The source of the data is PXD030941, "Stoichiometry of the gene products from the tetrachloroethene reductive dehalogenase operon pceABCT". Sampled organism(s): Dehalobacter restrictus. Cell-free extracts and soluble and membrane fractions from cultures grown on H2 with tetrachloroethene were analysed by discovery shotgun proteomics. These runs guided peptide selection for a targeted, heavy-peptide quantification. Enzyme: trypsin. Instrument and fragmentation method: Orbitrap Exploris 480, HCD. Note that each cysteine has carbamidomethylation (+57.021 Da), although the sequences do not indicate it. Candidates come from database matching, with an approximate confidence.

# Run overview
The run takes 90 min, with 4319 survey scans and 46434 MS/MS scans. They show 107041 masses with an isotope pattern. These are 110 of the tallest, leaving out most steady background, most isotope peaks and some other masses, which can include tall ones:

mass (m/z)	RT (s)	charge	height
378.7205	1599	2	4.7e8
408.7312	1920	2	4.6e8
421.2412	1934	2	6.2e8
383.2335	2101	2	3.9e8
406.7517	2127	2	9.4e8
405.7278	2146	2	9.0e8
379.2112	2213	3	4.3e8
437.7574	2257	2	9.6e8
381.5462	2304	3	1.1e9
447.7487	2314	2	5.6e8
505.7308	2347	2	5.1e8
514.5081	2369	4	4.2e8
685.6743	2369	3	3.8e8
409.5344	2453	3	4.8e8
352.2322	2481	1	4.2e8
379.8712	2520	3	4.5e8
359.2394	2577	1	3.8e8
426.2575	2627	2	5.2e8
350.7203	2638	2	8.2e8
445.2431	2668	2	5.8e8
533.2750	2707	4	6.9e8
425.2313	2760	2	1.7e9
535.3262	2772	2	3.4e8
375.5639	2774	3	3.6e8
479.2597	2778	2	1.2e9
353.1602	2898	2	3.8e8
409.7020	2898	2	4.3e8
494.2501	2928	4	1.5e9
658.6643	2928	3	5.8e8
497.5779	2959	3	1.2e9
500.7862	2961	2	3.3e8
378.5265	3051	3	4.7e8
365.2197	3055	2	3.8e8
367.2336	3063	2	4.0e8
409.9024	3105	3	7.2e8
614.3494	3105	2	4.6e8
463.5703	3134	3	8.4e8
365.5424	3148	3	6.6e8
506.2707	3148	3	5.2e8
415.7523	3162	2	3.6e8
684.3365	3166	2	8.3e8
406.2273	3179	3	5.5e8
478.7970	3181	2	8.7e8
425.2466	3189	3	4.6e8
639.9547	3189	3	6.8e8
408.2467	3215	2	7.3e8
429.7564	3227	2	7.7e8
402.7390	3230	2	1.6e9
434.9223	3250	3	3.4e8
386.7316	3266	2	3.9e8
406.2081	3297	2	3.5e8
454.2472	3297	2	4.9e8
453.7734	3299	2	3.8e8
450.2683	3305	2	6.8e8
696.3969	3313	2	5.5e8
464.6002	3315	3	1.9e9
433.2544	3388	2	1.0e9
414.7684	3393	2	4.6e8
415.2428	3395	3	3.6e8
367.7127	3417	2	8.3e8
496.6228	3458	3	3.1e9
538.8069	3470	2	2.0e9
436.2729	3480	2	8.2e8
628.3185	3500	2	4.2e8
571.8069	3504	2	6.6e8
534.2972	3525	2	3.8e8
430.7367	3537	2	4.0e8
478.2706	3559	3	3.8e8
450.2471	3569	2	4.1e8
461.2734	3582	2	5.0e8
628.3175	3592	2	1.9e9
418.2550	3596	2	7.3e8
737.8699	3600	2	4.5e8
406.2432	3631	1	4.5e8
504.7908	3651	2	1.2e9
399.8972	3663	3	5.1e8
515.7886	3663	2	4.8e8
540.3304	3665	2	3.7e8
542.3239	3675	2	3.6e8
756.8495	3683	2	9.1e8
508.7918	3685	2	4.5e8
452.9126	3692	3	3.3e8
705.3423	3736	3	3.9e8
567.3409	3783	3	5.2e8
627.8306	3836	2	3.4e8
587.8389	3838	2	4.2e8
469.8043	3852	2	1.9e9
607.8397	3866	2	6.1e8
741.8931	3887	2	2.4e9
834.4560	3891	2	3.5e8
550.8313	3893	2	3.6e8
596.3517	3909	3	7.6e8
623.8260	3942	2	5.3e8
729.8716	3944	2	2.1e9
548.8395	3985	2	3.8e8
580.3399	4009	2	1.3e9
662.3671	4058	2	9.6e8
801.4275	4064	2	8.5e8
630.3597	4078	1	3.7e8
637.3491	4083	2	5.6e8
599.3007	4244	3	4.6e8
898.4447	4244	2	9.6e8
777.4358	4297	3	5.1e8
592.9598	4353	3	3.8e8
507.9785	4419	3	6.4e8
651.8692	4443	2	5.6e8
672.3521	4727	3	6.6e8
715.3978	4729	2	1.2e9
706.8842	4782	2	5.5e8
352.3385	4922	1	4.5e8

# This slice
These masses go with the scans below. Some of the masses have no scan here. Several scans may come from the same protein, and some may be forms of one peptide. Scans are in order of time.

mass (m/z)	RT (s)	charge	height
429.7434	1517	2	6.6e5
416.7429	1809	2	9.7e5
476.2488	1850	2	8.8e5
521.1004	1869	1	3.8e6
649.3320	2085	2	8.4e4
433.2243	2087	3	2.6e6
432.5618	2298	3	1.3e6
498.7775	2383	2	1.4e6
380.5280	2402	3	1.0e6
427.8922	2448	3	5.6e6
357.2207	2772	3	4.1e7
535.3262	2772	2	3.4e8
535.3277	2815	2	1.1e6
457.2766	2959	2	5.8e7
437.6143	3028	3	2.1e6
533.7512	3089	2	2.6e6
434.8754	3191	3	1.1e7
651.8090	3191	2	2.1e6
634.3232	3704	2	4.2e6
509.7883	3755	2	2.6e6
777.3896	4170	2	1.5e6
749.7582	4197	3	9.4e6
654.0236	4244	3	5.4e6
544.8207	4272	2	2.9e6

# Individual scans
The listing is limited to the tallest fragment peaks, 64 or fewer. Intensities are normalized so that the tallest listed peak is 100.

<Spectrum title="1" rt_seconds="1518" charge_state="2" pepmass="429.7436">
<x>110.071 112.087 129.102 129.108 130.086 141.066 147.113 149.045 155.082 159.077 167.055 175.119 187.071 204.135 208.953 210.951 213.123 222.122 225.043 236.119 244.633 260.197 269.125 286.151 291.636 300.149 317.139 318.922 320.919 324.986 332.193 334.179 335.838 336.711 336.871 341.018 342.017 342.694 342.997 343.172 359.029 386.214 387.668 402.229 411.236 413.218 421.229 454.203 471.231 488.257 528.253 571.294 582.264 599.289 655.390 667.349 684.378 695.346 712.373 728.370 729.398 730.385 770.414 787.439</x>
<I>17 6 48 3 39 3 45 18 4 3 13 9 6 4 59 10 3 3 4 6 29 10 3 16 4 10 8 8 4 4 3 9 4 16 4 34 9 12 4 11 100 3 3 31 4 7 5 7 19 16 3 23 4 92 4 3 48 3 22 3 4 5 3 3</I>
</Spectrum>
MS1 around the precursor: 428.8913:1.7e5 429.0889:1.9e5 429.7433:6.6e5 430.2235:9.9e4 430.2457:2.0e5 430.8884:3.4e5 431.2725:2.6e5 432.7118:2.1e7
Putative IDs: unknown

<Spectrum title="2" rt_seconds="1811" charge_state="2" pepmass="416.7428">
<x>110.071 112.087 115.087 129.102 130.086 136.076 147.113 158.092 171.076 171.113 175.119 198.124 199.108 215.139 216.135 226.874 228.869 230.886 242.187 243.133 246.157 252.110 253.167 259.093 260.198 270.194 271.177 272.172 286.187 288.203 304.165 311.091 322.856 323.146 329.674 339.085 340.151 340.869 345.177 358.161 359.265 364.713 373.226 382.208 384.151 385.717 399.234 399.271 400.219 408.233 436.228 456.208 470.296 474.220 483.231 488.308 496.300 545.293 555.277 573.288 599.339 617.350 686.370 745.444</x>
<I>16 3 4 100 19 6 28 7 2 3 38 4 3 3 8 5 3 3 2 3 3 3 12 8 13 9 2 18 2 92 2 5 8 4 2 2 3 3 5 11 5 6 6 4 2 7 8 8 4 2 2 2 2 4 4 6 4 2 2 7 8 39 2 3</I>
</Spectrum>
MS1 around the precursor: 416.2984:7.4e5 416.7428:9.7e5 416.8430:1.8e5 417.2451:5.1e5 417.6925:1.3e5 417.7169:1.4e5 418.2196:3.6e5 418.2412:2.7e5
Putative IDs:
* SKEEVLK	high
From: Glutamate racemase (murI, A0A857DLC9)
Annotated peaks:
ion	m/z
y1	147.11
y2	260.20
y3	359.27
y4	488.31
y5	617.35
y6	745.44
y6²⁺	373.23
b2	216.14
b3	345.18
b4	474.22
b5	573.29
b6	686.37
y1-H2O	129.10
y1-NH3	130.09
y2-H2O	242.19
y4-H2O	470.30
y5-H2O	599.34
y6-NH3²⁺	364.71
b2-H2O	198.12
b2-NH3	199.11
b4-H2O	456.21
b5-H2O	555.28
a5	545.29
prec-NH3²⁺	408.23
internal-EEV-H2O	340.15
internal-EEV	358.16

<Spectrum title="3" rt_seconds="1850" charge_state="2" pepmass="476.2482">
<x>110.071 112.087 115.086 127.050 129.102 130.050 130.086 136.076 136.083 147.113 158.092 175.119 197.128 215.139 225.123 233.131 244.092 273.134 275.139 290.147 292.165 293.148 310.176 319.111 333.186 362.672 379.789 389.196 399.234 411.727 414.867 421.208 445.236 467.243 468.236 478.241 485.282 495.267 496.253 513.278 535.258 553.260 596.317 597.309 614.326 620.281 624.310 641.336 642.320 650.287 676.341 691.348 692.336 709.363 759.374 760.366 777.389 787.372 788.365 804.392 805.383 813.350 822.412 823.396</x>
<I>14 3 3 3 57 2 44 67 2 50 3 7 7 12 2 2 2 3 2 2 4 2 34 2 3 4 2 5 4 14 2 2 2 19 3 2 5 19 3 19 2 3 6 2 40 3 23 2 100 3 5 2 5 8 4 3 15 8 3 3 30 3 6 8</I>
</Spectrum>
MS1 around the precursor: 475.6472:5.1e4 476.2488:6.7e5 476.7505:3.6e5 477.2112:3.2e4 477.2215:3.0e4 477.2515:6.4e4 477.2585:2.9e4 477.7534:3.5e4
Putative IDs:
* ELRNEYK	high
From: GIY-YIG nuclease family protein (GQ588_09745, A0A857DHX5)
Annotated peaks:
ion	m/z
y1	147.11
y2	310.18
y4	553.26
y5	709.36
y6²⁺	411.73
b3	399.23
b4	513.28
b5	642.32
b6	805.38
y1-H2O	129.10
y1-NH3	130.09
y2-H2O	292.17
y2-NH3	293.15
y3-H2O	421.21
y5-H2O	691.35
y5-NH3	692.34
b2-H2O	225.12
b4-H2O	495.27
b4-NH3	496.25
b5-H2O	624.31
b6-H2O	787.37
a2	215.14
a4	485.28
a5	614.33
a6	777.39
prec-H2O²⁺	467.24
internal-NE	244.09
immonium R-NH3	112.09
immonium Y	136.08

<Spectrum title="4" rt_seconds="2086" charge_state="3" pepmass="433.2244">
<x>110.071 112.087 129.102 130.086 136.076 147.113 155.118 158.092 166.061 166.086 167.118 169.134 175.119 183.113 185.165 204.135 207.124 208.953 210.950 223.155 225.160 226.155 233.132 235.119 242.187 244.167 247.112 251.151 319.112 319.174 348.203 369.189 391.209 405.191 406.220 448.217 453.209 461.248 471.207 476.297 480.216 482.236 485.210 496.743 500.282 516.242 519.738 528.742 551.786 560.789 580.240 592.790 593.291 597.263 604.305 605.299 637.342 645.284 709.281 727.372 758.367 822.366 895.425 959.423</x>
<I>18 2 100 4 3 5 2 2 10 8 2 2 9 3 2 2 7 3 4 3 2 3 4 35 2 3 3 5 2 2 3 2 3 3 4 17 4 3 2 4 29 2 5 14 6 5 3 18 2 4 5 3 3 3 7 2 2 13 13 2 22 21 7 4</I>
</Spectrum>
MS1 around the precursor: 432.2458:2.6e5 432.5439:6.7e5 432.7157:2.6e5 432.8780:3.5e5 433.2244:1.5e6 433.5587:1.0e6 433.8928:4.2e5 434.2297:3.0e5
Putative IDs:
* LKPHLEEM[Oxidation]ER	high
From: Dihydrofolate synthase/folylpolyglutamate synthase (GQ588_12965, A0A857DN49)
Annotated peaks:
ion	m/z
y1	175.12
y4	580.24
y5	709.28
y6	822.37
y7	959.42
y7²⁺	480.22
y8²⁺	528.74
y9²⁺	592.79
b2	242.19
b4	476.30
y1-NH3	158.09
y4-CH4SO	516.24
y5-CH4SO	645.28
y6-CH4SO	758.37
y7-CH4SO	895.43
y7-CH4SO²⁺	448.22
y7-H2O²⁺	471.21
y8-CH4SO²⁺	496.74
y8-H2O²⁺	519.74
y9-CH4SO²⁺	560.79
b2-NH3	225.16
internal-PHL	348.20
immonium H	110.07
immonium R-NH3	112.09
y9²⁺ M+1	593.29

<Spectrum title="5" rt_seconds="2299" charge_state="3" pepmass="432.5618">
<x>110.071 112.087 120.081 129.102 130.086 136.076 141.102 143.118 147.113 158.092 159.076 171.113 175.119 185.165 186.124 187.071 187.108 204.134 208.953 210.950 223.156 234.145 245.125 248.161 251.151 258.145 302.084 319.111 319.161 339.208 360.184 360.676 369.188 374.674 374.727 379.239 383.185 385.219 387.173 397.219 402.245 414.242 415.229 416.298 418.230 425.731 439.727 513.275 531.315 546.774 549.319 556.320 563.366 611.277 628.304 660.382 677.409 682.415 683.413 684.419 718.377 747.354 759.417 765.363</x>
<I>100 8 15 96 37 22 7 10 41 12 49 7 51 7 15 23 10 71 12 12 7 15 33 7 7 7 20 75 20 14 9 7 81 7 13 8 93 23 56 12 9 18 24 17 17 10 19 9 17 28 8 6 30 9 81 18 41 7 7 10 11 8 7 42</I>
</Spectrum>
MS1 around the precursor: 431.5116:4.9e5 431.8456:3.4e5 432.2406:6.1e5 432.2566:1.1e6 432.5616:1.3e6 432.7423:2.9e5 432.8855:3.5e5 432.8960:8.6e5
Putative IDs:
* RLDQDHLVDGK	high
From: Glutamate racemase (murI, A0A857DLC9)
Annotated peaks:
ion	m/z
y1	147.11
y2	204.13
y3	319.16
y4	418.23
y5	531.32
b3	385.22
b4	513.28
b5	628.30
b6	765.36
b6²⁺	383.19
b7²⁺	439.73
b9²⁺	546.77
y1-H2O	129.10
y1-NH3	130.09
y2-H2O	186.12
y2-NH3	187.11
b5-NH3	611.28
b6-H2O	747.35
b6-NH3²⁺	374.67
internal-HL-CO	223.16
internal-HL	251.15
immonium H	110.07
immonium R-NH3	112.09

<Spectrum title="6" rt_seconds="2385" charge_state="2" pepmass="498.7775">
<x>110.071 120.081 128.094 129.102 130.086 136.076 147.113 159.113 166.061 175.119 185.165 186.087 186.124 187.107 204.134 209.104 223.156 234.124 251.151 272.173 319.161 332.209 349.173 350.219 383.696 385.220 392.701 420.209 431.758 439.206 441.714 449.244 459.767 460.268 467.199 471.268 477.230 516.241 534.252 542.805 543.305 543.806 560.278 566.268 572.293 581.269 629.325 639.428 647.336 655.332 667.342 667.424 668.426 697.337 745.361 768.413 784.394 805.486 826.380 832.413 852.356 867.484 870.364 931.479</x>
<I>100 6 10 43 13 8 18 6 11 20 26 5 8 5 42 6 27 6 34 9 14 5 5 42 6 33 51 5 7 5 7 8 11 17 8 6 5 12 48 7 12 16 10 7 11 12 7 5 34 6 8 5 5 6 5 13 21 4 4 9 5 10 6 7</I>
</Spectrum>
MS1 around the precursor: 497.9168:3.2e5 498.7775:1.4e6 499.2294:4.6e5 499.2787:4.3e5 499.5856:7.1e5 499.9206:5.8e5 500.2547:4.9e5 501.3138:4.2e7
Putative IDs:
* VIHIGGTN[Deamidated]GK	high
From: Dihydrofolate synthase/folylpolyglutamate synthase (GQ588_12965, A0A857DN49)
Annotated peaks:
ion	m/z
y1	147.11
y2	204.13
y3	319.16
y4	420.21
y5	477.23
y6	534.25
y7	647.34
y8	784.39
y8²⁺	392.70
y9²⁺	449.24
b3	350.22
y1-H2O	129.10
y1-NH3	130.09
y2-H2O	186.12
y2-NH3	187.11
y6-H2O	516.24
y7-H2O	629.33
y8-H2O²⁺	383.70
b3-H2O	332.21
a2	185.17
internal-IH-CO	223.16
internal-IH	251.15
immonium H	110.07

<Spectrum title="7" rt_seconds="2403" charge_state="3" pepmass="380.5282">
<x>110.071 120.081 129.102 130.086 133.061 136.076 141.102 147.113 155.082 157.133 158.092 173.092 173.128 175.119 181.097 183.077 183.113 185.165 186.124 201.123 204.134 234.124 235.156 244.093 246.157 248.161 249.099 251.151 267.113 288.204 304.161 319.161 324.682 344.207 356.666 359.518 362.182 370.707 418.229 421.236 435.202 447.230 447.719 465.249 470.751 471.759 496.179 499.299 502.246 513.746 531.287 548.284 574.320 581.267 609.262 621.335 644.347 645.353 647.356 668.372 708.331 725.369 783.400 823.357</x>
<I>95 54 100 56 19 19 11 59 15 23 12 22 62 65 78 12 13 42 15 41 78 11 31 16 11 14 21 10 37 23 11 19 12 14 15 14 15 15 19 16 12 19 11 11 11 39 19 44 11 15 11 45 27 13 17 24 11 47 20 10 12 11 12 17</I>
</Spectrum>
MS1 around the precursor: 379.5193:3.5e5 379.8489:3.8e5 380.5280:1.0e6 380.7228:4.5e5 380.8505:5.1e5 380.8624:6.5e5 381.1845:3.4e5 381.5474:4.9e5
Relative to scan 5, the neutral mass is about 156.10 Da lighter. Shared peaks include scan 5's y1, y2, y3 and y4. Shifted by that mass: scan 5's b6 to 609.26 (b5 here).
Putative IDs:
* LDQDHLVDGK	high
From: Glutamate racemase (murI, A0A857DLC9)
Annotated peaks:
ion	m/z
y1	147.11
y2	204.13
y3	319.16
y4	418.23
y6	668.37
y7	783.40
y9²⁺	513.75
b5	609.26
y1-H2O	129.10
y1-NH3	130.09
y2-H2O	186.12
y8-H2O²⁺	447.23
y8-NH3²⁺	447.72
a2	201.12
a5	581.27
internal-DHLV	465.25
internal-DQDH	496.18
immonium H	110.07

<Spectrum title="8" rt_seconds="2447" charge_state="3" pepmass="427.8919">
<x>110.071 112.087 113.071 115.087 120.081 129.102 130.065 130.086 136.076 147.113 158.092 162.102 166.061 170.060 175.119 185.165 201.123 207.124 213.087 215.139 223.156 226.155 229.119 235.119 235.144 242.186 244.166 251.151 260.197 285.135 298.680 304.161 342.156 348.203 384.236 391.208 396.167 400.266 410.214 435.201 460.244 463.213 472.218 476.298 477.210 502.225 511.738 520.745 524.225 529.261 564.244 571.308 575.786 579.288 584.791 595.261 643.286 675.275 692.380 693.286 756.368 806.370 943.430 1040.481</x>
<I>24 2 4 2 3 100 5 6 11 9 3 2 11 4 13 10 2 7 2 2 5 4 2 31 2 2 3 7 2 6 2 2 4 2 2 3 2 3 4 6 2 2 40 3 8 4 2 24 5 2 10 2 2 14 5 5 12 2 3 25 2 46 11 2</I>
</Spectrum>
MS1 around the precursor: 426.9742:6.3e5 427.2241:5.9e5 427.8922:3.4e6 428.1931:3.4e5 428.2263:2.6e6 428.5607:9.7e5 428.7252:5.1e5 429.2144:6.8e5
Compared with scan 4, this peptide measures about 16.00 Da lighter. The peaks in common include that scan's b2, b4 and y1. Moved by the same mass, divided by the ion's charge: scan 4's y4 to 564.24, y5 to 693.29, y6 to 806.37, y7 to 943.43, y7²⁺ to 472.22.
Putative IDs:
* LKPHLEEMER	high
From: Dihydrofolate synthase/folylpolyglutamate synthase (GQ588_12965, A0A857DN49)
Annotated peaks:
ion	m/z
y1	175.12
y2	304.16
y3	435.20
y4	564.24
y5	693.29
y6	806.37
y7	943.43
y7²⁺	472.22
y8	1040.48
y8²⁺	520.75
y9²⁺	584.79
b2	242.19
b4	476.30
y1-NH3	158.09
y5-H2O	675.28
y7-H2O²⁺	463.21
y8-H2O²⁺	511.74
y9-H2O²⁺	575.79
internal-PH-CO	207.12
internal-HL-CO	223.16
internal-KP	226.16
internal-PH	235.12
internal-HL	251.15
internal-PHL	348.20
immonium H	110.07
immonium R-NH3	112.09

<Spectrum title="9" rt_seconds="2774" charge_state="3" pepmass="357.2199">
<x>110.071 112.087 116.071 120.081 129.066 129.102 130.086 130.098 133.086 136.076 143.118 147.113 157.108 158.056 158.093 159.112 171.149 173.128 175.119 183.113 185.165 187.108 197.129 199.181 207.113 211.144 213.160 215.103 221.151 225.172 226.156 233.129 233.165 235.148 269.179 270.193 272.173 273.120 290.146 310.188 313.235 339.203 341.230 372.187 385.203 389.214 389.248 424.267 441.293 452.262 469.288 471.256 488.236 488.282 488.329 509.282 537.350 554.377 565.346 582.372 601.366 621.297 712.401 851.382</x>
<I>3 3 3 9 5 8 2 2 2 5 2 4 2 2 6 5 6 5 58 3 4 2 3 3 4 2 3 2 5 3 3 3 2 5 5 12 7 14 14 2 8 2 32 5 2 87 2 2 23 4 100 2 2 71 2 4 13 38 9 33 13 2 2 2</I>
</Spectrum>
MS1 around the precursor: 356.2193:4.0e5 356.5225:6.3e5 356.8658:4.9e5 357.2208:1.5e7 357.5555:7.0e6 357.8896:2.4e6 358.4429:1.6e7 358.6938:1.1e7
Putative IDs:
* RLAQIVVDR	high
From: Cobalamin biosynthesis protein CbiX (GQ588_14570, A0A857DN39)
Annotated peaks:
ion	m/z
y1	175.12
y2	290.15
y3	389.21
y4	488.28
y5	601.37
b2	270.19
b3	341.23
b4	469.29
b4²⁺	235.15
b5	582.37
y1-H2O	157.11
y1-NH3	158.09
y2-NH3	273.12
y3-NH3	372.19
y4-NH3	471.26
y6-NH3	712.40
b4-NH3	452.26
b5-NH3	565.35
a3	313.24
a4	441.29
a5	554.38
internal-IV-CO	185.17
internal-VD-CO	187.11
internal-IV	213.16
internal-VD	215.10
immonium R-NH3	112.09

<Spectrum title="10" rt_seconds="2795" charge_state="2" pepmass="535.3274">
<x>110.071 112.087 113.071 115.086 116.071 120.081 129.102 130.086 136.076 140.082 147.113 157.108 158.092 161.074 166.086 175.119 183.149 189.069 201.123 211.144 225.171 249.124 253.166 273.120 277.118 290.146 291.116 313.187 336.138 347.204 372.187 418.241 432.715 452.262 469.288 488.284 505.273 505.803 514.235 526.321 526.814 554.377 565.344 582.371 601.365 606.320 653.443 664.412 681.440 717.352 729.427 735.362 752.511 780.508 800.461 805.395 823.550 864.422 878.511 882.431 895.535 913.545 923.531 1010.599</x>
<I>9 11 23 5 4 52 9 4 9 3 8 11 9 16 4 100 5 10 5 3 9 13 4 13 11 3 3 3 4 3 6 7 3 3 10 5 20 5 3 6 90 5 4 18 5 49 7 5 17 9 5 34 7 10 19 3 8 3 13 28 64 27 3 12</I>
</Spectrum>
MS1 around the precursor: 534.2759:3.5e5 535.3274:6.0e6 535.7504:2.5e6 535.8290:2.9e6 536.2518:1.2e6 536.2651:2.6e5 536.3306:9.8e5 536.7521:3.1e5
Same neutral mass as scan 9, in a different charge state and at about the same time. The peaks in common include scan 9's b4, b5, y1, y2, y4 and y5.
Putative IDs:
* RLAQIVVDR	high
From: Cobalamin biosynthesis protein CbiX (GQ588_14570, A0A857DN39)
Annotated peaks:
ion	m/z
y1	175.12
y2	290.15
y4	488.28
y5	601.37
y6	729.43
y7	800.46
y8	913.55
b4	469.29
b5	582.37
b6	681.44
b7	780.51
b8	895.54
y1-H2O	157.11
y1-NH3	158.09
y2-NH3	273.12
y3-NH3	372.19
b2-NH3	253.17
b4-NH3	452.26
b5-NH3	565.34
b6-NH3	664.41
b8-NH3	878.51
a5	554.38
a6	653.44
a7	752.51
prec-H2O²⁺	526.32
prec-NH3²⁺	526.81
internal-LAQ	313.19
immonium R-NH3	112.09

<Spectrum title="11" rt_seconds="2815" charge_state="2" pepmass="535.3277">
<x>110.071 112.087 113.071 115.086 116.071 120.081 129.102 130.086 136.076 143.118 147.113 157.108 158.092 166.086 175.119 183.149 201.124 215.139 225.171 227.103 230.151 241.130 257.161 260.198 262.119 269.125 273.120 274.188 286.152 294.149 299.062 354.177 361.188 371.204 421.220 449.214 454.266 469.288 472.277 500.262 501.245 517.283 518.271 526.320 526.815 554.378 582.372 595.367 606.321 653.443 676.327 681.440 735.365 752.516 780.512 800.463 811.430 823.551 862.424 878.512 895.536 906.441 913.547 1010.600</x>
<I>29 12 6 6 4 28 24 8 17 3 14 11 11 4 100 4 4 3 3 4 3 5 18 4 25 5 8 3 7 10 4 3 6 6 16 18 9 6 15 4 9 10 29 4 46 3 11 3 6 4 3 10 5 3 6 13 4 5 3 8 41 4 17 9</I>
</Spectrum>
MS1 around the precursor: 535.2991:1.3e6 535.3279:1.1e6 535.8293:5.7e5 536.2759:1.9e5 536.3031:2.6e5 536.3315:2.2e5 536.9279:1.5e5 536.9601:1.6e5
The same precursor as scan 10 and at about the same time. The peaks in common include scan 10's b4, b5, b6, b7, b8, y1, y7 and y8.
Putative IDs:
* RLAQIVVDR	high
From: Cobalamin biosynthesis protein CbiX (GQ588_14570, A0A857DN39)
Annotated peaks:
ion	m/z
y1	175.12
y7	800.46
y8	913.55
b4	469.29
b5	582.37
b6	681.44
b7	780.51
b8	895.54
y1-H2O	157.11
y1-NH3	158.09
y2-NH3	273.12
y3-H2O	371.20
b8-NH3	878.51
a5	554.38
a6	653.44
a7	752.52
prec-H2O²⁺	526.32
prec-NH3²⁺	526.82
immonium R-NH3	112.09

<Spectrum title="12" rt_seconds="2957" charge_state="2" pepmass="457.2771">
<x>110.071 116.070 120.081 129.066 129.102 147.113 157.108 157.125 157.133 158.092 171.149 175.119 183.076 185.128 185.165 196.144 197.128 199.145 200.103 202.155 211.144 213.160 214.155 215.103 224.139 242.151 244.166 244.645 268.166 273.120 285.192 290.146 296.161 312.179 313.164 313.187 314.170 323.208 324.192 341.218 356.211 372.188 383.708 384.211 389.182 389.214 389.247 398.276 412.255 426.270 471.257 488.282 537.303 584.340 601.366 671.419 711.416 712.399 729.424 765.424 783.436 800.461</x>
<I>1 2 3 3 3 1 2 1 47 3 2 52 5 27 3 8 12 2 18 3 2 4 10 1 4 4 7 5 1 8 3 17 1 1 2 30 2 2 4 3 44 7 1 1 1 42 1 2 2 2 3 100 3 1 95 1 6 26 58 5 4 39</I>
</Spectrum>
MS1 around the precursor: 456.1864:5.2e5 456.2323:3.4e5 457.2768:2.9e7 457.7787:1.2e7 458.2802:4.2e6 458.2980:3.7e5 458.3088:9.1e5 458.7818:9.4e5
Against scan 9, the neutral mass is about 156.10 Da lighter. The peaks in common include scan 9's y1, y2, y3, y4 and y5. Moved by the same mass: that scan's b3 to 185.13 (b2 here), b4 to 313.19 (b3 here), b5 to 426.27 (b4 here).
Putative IDs:
* LAQIVVDR	high
From: Cobalamin biosynthesis protein CbiX (GQ588_14570, A0A857DN39)
Annotated peaks:
ion	m/z
y1	175.12
y2	290.15
y3	389.21
y4	488.28
y4²⁺	244.65
y5	601.37
y6	729.42
y7	800.46
b2	185.13
b3	313.19
b4	426.27
y1-H2O	157.11
y1-NH3	158.09
y2-NH3	273.12
y3-NH3	372.19
y4-NH3	471.26
y5-NH3	584.34
y6-H2O	711.42
y6-NH3	712.40
y6-H2O²⁺	356.21
y7-NH3	783.44
b3-NH3	296.16
a2	157.13
a3	285.19
a4	398.28
internal-VV-CO	171.15
internal-IV-CO	185.17
internal-VV	199.15
internal-AQ	200.10
internal-IV	213.16
internal-QI-CO	214.16
internal-VD	215.10
internal-QI	242.15
internal-VVD	314.17
internal-QIV	341.22
internal-AQIV	412.26

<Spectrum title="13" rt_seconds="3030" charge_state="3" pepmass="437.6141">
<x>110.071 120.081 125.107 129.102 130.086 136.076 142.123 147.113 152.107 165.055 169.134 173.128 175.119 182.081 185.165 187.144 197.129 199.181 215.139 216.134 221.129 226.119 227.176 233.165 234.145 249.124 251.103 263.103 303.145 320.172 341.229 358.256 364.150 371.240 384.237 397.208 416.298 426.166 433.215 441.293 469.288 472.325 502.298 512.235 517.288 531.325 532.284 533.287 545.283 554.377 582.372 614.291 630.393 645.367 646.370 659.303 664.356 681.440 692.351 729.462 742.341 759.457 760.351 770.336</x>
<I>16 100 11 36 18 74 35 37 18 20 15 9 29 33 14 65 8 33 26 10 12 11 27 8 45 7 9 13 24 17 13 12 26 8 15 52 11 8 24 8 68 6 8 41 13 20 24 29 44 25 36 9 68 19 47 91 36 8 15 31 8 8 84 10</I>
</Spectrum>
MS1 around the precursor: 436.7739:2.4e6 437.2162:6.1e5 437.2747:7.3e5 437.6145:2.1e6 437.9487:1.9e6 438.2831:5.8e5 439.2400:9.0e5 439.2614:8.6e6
Compared with scan 11, this peptide measures about 241.18 Da heavier. The peaks in common include that scan's b4, b5 and b6. Shifted by that mass: that scan's y1 to 416.30 (y3 here).
Putative IDs:
* RLAQIVVDRIK	high
From: Cobalamin biosynthesis protein CbiX (GQ588_14570, A0A857DN39)
Annotated peaks:
ion	m/z
y1	147.11
y3	416.30
y4	531.33
y5	630.39
y6	729.46
b3	341.23
b4	469.29
b5	582.37
b6	681.44
y1-H2O	129.10
y1-NH3	130.09
a4	441.29
a5	554.38

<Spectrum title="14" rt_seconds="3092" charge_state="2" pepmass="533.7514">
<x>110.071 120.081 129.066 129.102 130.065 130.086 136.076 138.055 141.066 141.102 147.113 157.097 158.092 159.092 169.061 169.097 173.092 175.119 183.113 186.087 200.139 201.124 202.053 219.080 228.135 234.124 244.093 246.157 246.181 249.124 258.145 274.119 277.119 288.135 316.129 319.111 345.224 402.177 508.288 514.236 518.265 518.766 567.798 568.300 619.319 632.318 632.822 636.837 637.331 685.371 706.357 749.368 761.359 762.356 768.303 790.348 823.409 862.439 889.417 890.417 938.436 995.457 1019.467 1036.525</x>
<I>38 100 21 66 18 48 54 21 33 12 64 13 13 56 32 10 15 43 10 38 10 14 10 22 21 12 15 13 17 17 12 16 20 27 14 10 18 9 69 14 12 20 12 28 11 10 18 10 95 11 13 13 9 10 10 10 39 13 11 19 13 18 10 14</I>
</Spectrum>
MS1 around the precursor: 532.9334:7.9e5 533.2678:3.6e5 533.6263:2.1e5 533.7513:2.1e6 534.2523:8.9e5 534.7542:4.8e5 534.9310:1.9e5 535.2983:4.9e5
Putative IDs:
* AGDWEYVAR	high
From: Dihydrofolate synthase/folylpolyglutamate synthase (GQ588_12965, A0A857DN49)
Annotated peaks:
ion	m/z
y1	175.12
y2	246.16
y3	345.22
y4	508.29
y5	637.33
y6	823.41
y7	938.44
y8	995.46
b2	129.07
b3	244.09
y1-NH3	158.09
y5-H2O	619.32
immonium Y	136.08
immonium W	159.09

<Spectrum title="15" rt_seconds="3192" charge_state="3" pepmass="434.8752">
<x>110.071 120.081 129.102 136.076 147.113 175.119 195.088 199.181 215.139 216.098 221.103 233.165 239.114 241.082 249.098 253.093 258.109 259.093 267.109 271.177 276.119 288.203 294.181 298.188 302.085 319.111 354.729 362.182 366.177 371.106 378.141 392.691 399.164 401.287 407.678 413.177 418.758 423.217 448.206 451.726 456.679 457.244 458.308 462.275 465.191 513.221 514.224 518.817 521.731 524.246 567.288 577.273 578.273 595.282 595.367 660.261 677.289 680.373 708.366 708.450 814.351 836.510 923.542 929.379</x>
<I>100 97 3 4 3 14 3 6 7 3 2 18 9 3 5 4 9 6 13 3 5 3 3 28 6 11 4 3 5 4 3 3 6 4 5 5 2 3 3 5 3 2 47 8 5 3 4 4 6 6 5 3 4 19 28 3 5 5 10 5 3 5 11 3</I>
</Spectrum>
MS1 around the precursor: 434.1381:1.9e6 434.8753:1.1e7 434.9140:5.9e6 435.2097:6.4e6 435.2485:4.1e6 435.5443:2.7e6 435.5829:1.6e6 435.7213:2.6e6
Putative IDs:
* FLLDHYTHQE	high
From: Dihydrofolate synthase/folylpolyglutamate synthase (GQ588_12965, A0A857DN49)
Annotated peaks:
ion	m/z
y2	276.12
y3	413.18
y4	514.22
y5	677.29
y6	814.35
y6²⁺	407.68
y7	929.38
y7²⁺	465.19
y8²⁺	521.73
b9²⁺	578.27
y2-H2O	258.11
y2-NH3	259.09
y4-NH3²⁺	249.10
y5-NH3	660.26
y6-NH3²⁺	399.16
y7-NH3²⁺	456.68
y8-NH3²⁺	513.22
a2	233.17
internal-TH-H2O	221.10
internal-TH	239.11
internal-DH	253.09
internal-LDH	366.18
immonium H	110.07
immonium F	120.08
immonium Y	136.08
Likely also present: HELSGALHGLLR [z=3] - y1 175.12, b2 267.11, y2 288.20, y3 401.29, y4 458.31, b5 524.25, b6 595.28, y5 595.37, b7 708.37, y6 708.45, y8 836.51, y9 923.54

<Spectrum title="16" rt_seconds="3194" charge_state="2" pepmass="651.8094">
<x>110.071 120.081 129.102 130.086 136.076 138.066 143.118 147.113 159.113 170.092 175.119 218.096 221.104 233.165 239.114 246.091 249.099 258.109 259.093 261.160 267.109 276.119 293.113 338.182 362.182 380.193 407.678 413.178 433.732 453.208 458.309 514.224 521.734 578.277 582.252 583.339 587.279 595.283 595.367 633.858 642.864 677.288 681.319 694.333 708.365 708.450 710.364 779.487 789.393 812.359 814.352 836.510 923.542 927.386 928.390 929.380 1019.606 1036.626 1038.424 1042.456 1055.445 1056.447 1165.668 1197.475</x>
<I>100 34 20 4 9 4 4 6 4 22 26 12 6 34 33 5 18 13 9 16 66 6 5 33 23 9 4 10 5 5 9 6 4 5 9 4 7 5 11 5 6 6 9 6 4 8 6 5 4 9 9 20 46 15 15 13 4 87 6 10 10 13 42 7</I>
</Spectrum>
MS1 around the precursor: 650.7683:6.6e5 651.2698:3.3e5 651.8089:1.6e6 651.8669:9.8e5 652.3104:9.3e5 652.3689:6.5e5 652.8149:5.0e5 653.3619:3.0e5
Same neutral mass as scan 15, at another charge and at about the same time. Recurring here: scan 15's y2, y3, y4, y5, y6, y6²⁺, y7 and y8²⁺.
Putative IDs:
* FLLDHYTHQE	high
From: Dihydrofolate synthase/folylpolyglutamate synthase (GQ588_12965, A0A857DN49)
Annotated peaks:
ion	m/z
y2	276.12
y3	413.18
y4	514.22
y5	677.29
y6	814.35
y6²⁺	407.68
y7	929.38
y8	1042.46
y8²⁺	521.73
b2	261.16
b6	789.39
b9²⁺	578.28
y2-H2O	258.11
y2-NH3	259.09
a2	233.17
immonium H	110.07
immonium F	120.08
immonium Y	136.08

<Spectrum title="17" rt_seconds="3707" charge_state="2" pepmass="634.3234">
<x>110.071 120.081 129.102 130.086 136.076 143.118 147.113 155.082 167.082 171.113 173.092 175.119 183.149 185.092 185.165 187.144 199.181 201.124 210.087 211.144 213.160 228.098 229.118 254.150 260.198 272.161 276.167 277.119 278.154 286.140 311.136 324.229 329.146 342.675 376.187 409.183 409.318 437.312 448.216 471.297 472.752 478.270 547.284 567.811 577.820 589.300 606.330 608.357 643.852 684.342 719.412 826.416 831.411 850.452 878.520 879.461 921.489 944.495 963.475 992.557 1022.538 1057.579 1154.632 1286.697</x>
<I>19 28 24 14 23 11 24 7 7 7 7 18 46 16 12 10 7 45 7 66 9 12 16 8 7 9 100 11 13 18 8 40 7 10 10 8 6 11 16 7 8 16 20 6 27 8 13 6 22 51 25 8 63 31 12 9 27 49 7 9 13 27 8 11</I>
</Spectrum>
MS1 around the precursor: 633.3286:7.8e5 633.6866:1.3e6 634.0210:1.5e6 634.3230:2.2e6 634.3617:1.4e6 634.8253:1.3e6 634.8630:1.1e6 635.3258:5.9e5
Putative IDs:
* GSTTAMLQSIMK	high
From: Dihydrofolate synthase/folylpolyglutamate synthase (GQ588_12965, A0A857DN49)
Annotated peaks:
ion	m/z
y1	147.11
y2	278.15
y4	478.27
y5	606.33
y6	719.41
y7	850.45
y8	921.49
y9	1022.54
y1-H2O	129.10
y1-NH3	130.09
y5-NH3	589.30
b3-H2O	228.10
b4-H2O	329.15
Likely also present: LPILFHVGDTR [z=2] - y1 175.12, b2 211.14, y2 276.17, b3 324.23, b4 437.31, y4 448.22, y5 547.28, y6 684.34, y7 831.41, y8 944.50, b9 992.56, y9 1057.58, y10 1154.63

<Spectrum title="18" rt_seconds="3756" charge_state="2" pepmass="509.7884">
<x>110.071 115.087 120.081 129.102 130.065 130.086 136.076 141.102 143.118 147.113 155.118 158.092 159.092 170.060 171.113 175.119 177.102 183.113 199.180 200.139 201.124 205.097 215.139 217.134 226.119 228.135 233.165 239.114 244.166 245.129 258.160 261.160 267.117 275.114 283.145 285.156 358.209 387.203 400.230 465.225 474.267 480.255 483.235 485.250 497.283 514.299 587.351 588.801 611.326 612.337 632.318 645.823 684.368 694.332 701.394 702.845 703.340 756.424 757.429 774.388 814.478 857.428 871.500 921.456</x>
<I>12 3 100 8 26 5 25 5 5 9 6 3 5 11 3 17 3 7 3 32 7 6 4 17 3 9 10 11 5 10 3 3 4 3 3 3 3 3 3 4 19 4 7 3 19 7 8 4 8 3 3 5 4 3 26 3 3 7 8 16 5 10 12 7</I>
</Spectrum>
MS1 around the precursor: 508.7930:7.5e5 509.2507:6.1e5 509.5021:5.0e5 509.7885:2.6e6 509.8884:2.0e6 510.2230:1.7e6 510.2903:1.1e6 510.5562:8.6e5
Putative IDs:
* FGINLGLER	high
From: Dihydrofolate synthase/folylpolyglutamate synthase (GQ588_12965, A0A857DN49)
Annotated peaks:
ion	m/z
y1	175.12
y4	474.27
y5	587.35
y6	701.39
y7	814.48
y8	871.50
b2	205.10
y1-NH3	158.09
y6-NH3	684.37
a2	177.10
internal-GIN	285.16
immonium F	120.08
Likely also present: HTPFFNNYRPQFYFR [z=4] - b2 239.11, b4 483.24, y3 485.25, y4 632.32, y6 857.43

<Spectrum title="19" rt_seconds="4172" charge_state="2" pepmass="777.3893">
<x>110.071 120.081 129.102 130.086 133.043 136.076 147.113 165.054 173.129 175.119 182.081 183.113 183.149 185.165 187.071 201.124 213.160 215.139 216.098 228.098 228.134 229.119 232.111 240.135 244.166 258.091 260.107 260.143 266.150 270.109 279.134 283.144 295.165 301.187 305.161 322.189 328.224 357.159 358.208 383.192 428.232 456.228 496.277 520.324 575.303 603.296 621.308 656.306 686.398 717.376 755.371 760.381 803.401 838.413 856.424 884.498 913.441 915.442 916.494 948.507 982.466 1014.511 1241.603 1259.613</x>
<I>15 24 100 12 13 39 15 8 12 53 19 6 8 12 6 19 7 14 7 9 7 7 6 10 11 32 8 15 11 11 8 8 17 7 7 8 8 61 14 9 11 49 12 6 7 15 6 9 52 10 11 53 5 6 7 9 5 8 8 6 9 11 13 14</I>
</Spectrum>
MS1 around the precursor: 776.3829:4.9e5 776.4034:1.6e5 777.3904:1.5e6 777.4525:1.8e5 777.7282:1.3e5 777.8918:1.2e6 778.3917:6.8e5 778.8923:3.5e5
Putative IDs:
* MKPGDLLCVTGSLY	fairly high
From: Dihydrofolate synthase/folylpolyglutamate synthase (GQ588_12965, A0A857DN49)
Annotated peaks:
ion	m/z
y1	182.08
y2	295.17
b2	260.14
b8	915.44
b9	1014.51
b12	1259.61
b12-H2O	1241.60
b12-H2O²⁺	621.31
immonium C(cam)	133.04
immonium Y	136.08

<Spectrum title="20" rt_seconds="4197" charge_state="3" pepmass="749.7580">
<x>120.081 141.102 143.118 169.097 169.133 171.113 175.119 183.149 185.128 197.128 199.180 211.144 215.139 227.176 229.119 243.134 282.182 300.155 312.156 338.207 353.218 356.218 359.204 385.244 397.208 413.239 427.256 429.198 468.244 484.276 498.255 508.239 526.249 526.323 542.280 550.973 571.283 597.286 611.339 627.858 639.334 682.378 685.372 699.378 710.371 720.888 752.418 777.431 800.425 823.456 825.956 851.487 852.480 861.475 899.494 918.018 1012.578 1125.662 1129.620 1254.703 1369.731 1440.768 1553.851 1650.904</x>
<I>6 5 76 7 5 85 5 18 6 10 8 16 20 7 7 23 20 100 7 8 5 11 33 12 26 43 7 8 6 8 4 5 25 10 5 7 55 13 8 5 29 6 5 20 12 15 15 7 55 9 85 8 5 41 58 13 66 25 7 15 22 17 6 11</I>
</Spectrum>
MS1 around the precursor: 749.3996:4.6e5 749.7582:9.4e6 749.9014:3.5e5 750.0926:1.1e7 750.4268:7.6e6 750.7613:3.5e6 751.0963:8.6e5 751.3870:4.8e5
Putative IDs:
* AVEIIAPLADEIIVTKPDSPR	high
From: Dihydrofolate synthase/folylpolyglutamate synthase (GQ588_12965, A0A857DN49)
Annotated peaks:
ion	m/z
y1	175.12
y3	359.20
y5	571.28
y6	699.38
y7	800.43
y8	899.49
y9	1012.58
y10	1125.66
y11	1254.70
y11²⁺	627.86
y12	1369.73
y12²⁺	685.37
y13	1440.77
y13²⁺	720.89
y14	1553.85
y14²⁺	777.43
y15	1650.90
y15²⁺	825.96
y16²⁺	861.48
y17²⁺	918.02
b2	171.11
b3	300.16
b4	413.24
b5	526.32
a2	143.12
a4	385.24
internal-AP-CO	141.10
internal-AP	169.10
internal-PL-CO	183.15
internal-IA	185.13
internal-II-CO	199.18
internal-PL	211.14
internal-EI-CO	215.14
internal-II	227.18
internal-VE	229.12
internal-EI	243.13
internal-IAP	282.18
internal-EII-H2O	338.21
internal-APLA	353.22
internal-EII	356.22
internal-PLAD	397.21
internal-EIIA	427.26
internal-LADE	429.20
internal-PLADE	526.25
internal-PLADEI	639.33

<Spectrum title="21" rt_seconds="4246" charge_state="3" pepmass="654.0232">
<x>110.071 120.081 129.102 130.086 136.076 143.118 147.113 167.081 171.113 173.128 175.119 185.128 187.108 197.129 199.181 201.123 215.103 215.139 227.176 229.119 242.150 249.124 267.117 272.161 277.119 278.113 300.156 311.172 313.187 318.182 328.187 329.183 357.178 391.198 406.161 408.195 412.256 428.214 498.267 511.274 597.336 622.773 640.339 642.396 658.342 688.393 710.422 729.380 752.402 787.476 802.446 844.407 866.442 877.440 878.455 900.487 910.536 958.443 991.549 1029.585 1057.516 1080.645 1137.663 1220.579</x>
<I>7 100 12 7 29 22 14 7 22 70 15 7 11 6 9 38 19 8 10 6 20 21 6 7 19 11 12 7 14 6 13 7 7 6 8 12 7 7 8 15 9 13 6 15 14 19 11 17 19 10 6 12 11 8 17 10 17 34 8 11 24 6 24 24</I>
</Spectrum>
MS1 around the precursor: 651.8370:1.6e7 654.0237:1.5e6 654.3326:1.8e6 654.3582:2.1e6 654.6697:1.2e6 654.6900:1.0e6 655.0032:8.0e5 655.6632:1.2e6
Putative IDs:
* IGFFDSGVGGITVLHEAIK	fairly high
From: Glutamate racemase (murI, A0A857DLC9)
Annotated peaks:
ion	m/z
y1	147.11
y5	597.34
y6	710.42
y8	910.54
y10	1080.65
y11	1137.66
b2	171.11
b3	318.18
y1-H2O	129.10
y1-NH3	130.09
a2	143.12
immonium H	110.07
immonium F	120.08
Likely also present: SLAGLADIYVNDAFGAAHR [z=3] - y1 175.12, b2 201.12, b3 272.16, b4 329.18, y5 511.27, y6 658.34, y7 729.38, y8 844.41, y9 958.44, y10 1057.52, y11 1220.58

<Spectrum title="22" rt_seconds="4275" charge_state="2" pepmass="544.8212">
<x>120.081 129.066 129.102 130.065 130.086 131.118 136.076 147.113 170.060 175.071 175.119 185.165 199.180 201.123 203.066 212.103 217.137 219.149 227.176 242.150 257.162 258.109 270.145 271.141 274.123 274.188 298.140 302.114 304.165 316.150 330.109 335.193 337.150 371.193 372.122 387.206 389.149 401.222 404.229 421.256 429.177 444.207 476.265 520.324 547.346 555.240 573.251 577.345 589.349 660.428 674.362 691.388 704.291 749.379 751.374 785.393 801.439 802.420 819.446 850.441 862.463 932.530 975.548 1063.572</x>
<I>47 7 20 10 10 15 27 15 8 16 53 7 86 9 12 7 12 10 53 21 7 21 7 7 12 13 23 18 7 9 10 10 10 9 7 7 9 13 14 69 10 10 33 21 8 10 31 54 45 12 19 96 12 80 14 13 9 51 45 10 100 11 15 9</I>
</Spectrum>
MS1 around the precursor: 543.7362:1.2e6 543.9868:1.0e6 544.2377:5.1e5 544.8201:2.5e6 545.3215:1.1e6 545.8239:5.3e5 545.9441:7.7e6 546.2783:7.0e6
Putative IDs:
* LLLCLGMLR	high
From: Dihydrofolate synthase/folylpolyglutamate synthase (GQ588_12965, A0A857DN49)
Annotated peaks:
ion	m/z
y1	175.12
y4	476.27
y5	589.35
y6	749.38
y7	862.46
y8	975.55
b2	227.18
b7	801.44
a2	199.18
internal-LLC	387.21

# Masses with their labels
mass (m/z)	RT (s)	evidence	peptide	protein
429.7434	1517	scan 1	unknown	-
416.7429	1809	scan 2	SKEEVLK	murI
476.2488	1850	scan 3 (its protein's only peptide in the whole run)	ELRNEYK	GIY-YIG nuclease family protein (A0A857DHX5) (rests on one peptide)
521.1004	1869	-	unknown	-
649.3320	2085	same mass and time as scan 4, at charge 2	LKPHLEEM[Oxidation]ER	Dihydrofolate synthase/folylpolyglutamate synthase (A0A857DN49)
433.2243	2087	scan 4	LKPHLEEM[Oxidation]ER	Dihydrofolate synthase/folylpolyglutamate synthase (A0A857DN49)
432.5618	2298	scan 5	RLDQDHLVDGK	murI
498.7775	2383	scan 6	VIHIGGTN[Deamidated]GK	Dihydrofolate synthase/folylpolyglutamate synthase (A0A857DN49)
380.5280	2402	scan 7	LDQDHLVDGK	murI
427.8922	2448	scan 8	LKPHLEEMER	Dihydrofolate synthase/folylpolyglutamate synthase (A0A857DN49)
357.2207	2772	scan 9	RLAQIVVDR	Cobalamin biosynthesis protein CbiX (A0A857DN39)
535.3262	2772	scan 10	RLAQIVVDR	Cobalamin biosynthesis protein CbiX (A0A857DN39)
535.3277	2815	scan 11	RLAQIVVDR	Cobalamin biosynthesis protein CbiX (A0A857DN39)
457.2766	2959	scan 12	LAQIVVDR	Cobalamin biosynthesis protein CbiX (A0A857DN39)
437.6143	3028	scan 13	RLAQIVVDRIK	Cobalamin biosynthesis protein CbiX (A0A857DN39)
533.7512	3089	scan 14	AGDWEYVAR	Dihydrofolate synthase/folylpolyglutamate synthase (A0A857DN49)
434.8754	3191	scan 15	FLLDHYTHQE	Dihydrofolate synthase/folylpolyglutamate synthase (A0A857DN49)
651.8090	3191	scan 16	FLLDHYTHQE	Dihydrofolate synthase/folylpolyglutamate synthase (A0A857DN49)
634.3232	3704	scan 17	GSTTAMLQSIMK	Dihydrofolate synthase/folylpolyglutamate synthase (A0A857DN49)
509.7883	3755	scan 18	FGINLGLER	Dihydrofolate synthase/folylpolyglutamate synthase (A0A857DN49)
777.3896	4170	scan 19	MKPGDLLCVTGSLY	Dihydrofolate synthase/folylpolyglutamate synthase (A0A857DN49)
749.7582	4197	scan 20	AVEIIAPLADEIIVTKPDSPR	Dihydrofolate synthase/folylpolyglutamate synthase (A0A857DN49)
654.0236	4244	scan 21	IGFFDSGVGGITVLHEAIK	murI
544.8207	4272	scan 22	LLLCLGMLR	Dihydrofolate synthase/folylpolyglutamate synthase (A0A857DN49)

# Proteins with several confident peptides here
- Scans 2, 5, 7 and 21: 4 peptides of Glutamate racemase (murI, A0A857DLC9). These scans cover residues 3-21, 43-49 and 128-138 of its 255 residues.
- Scans 4, 6, 8, 14, 15, 16, 17, 18, 19, 20 and 22: 9 peptides of Dihydrofolate synthase/folylpolyglutamate synthase (GQ588_12965, A0A857DN49). These scans cover residues 17-25, 42-63, 103-112, 339-347, 354-383, 411-424 and 432-441 of its 441 residues.
- Scans 9, 10, 11, 12 and 13: 3 peptides of Cobalamin biosynthesis protein CbiX (GQ588_14570, A0A857DN39). These scans cover residues 111-121 of its 131 residues.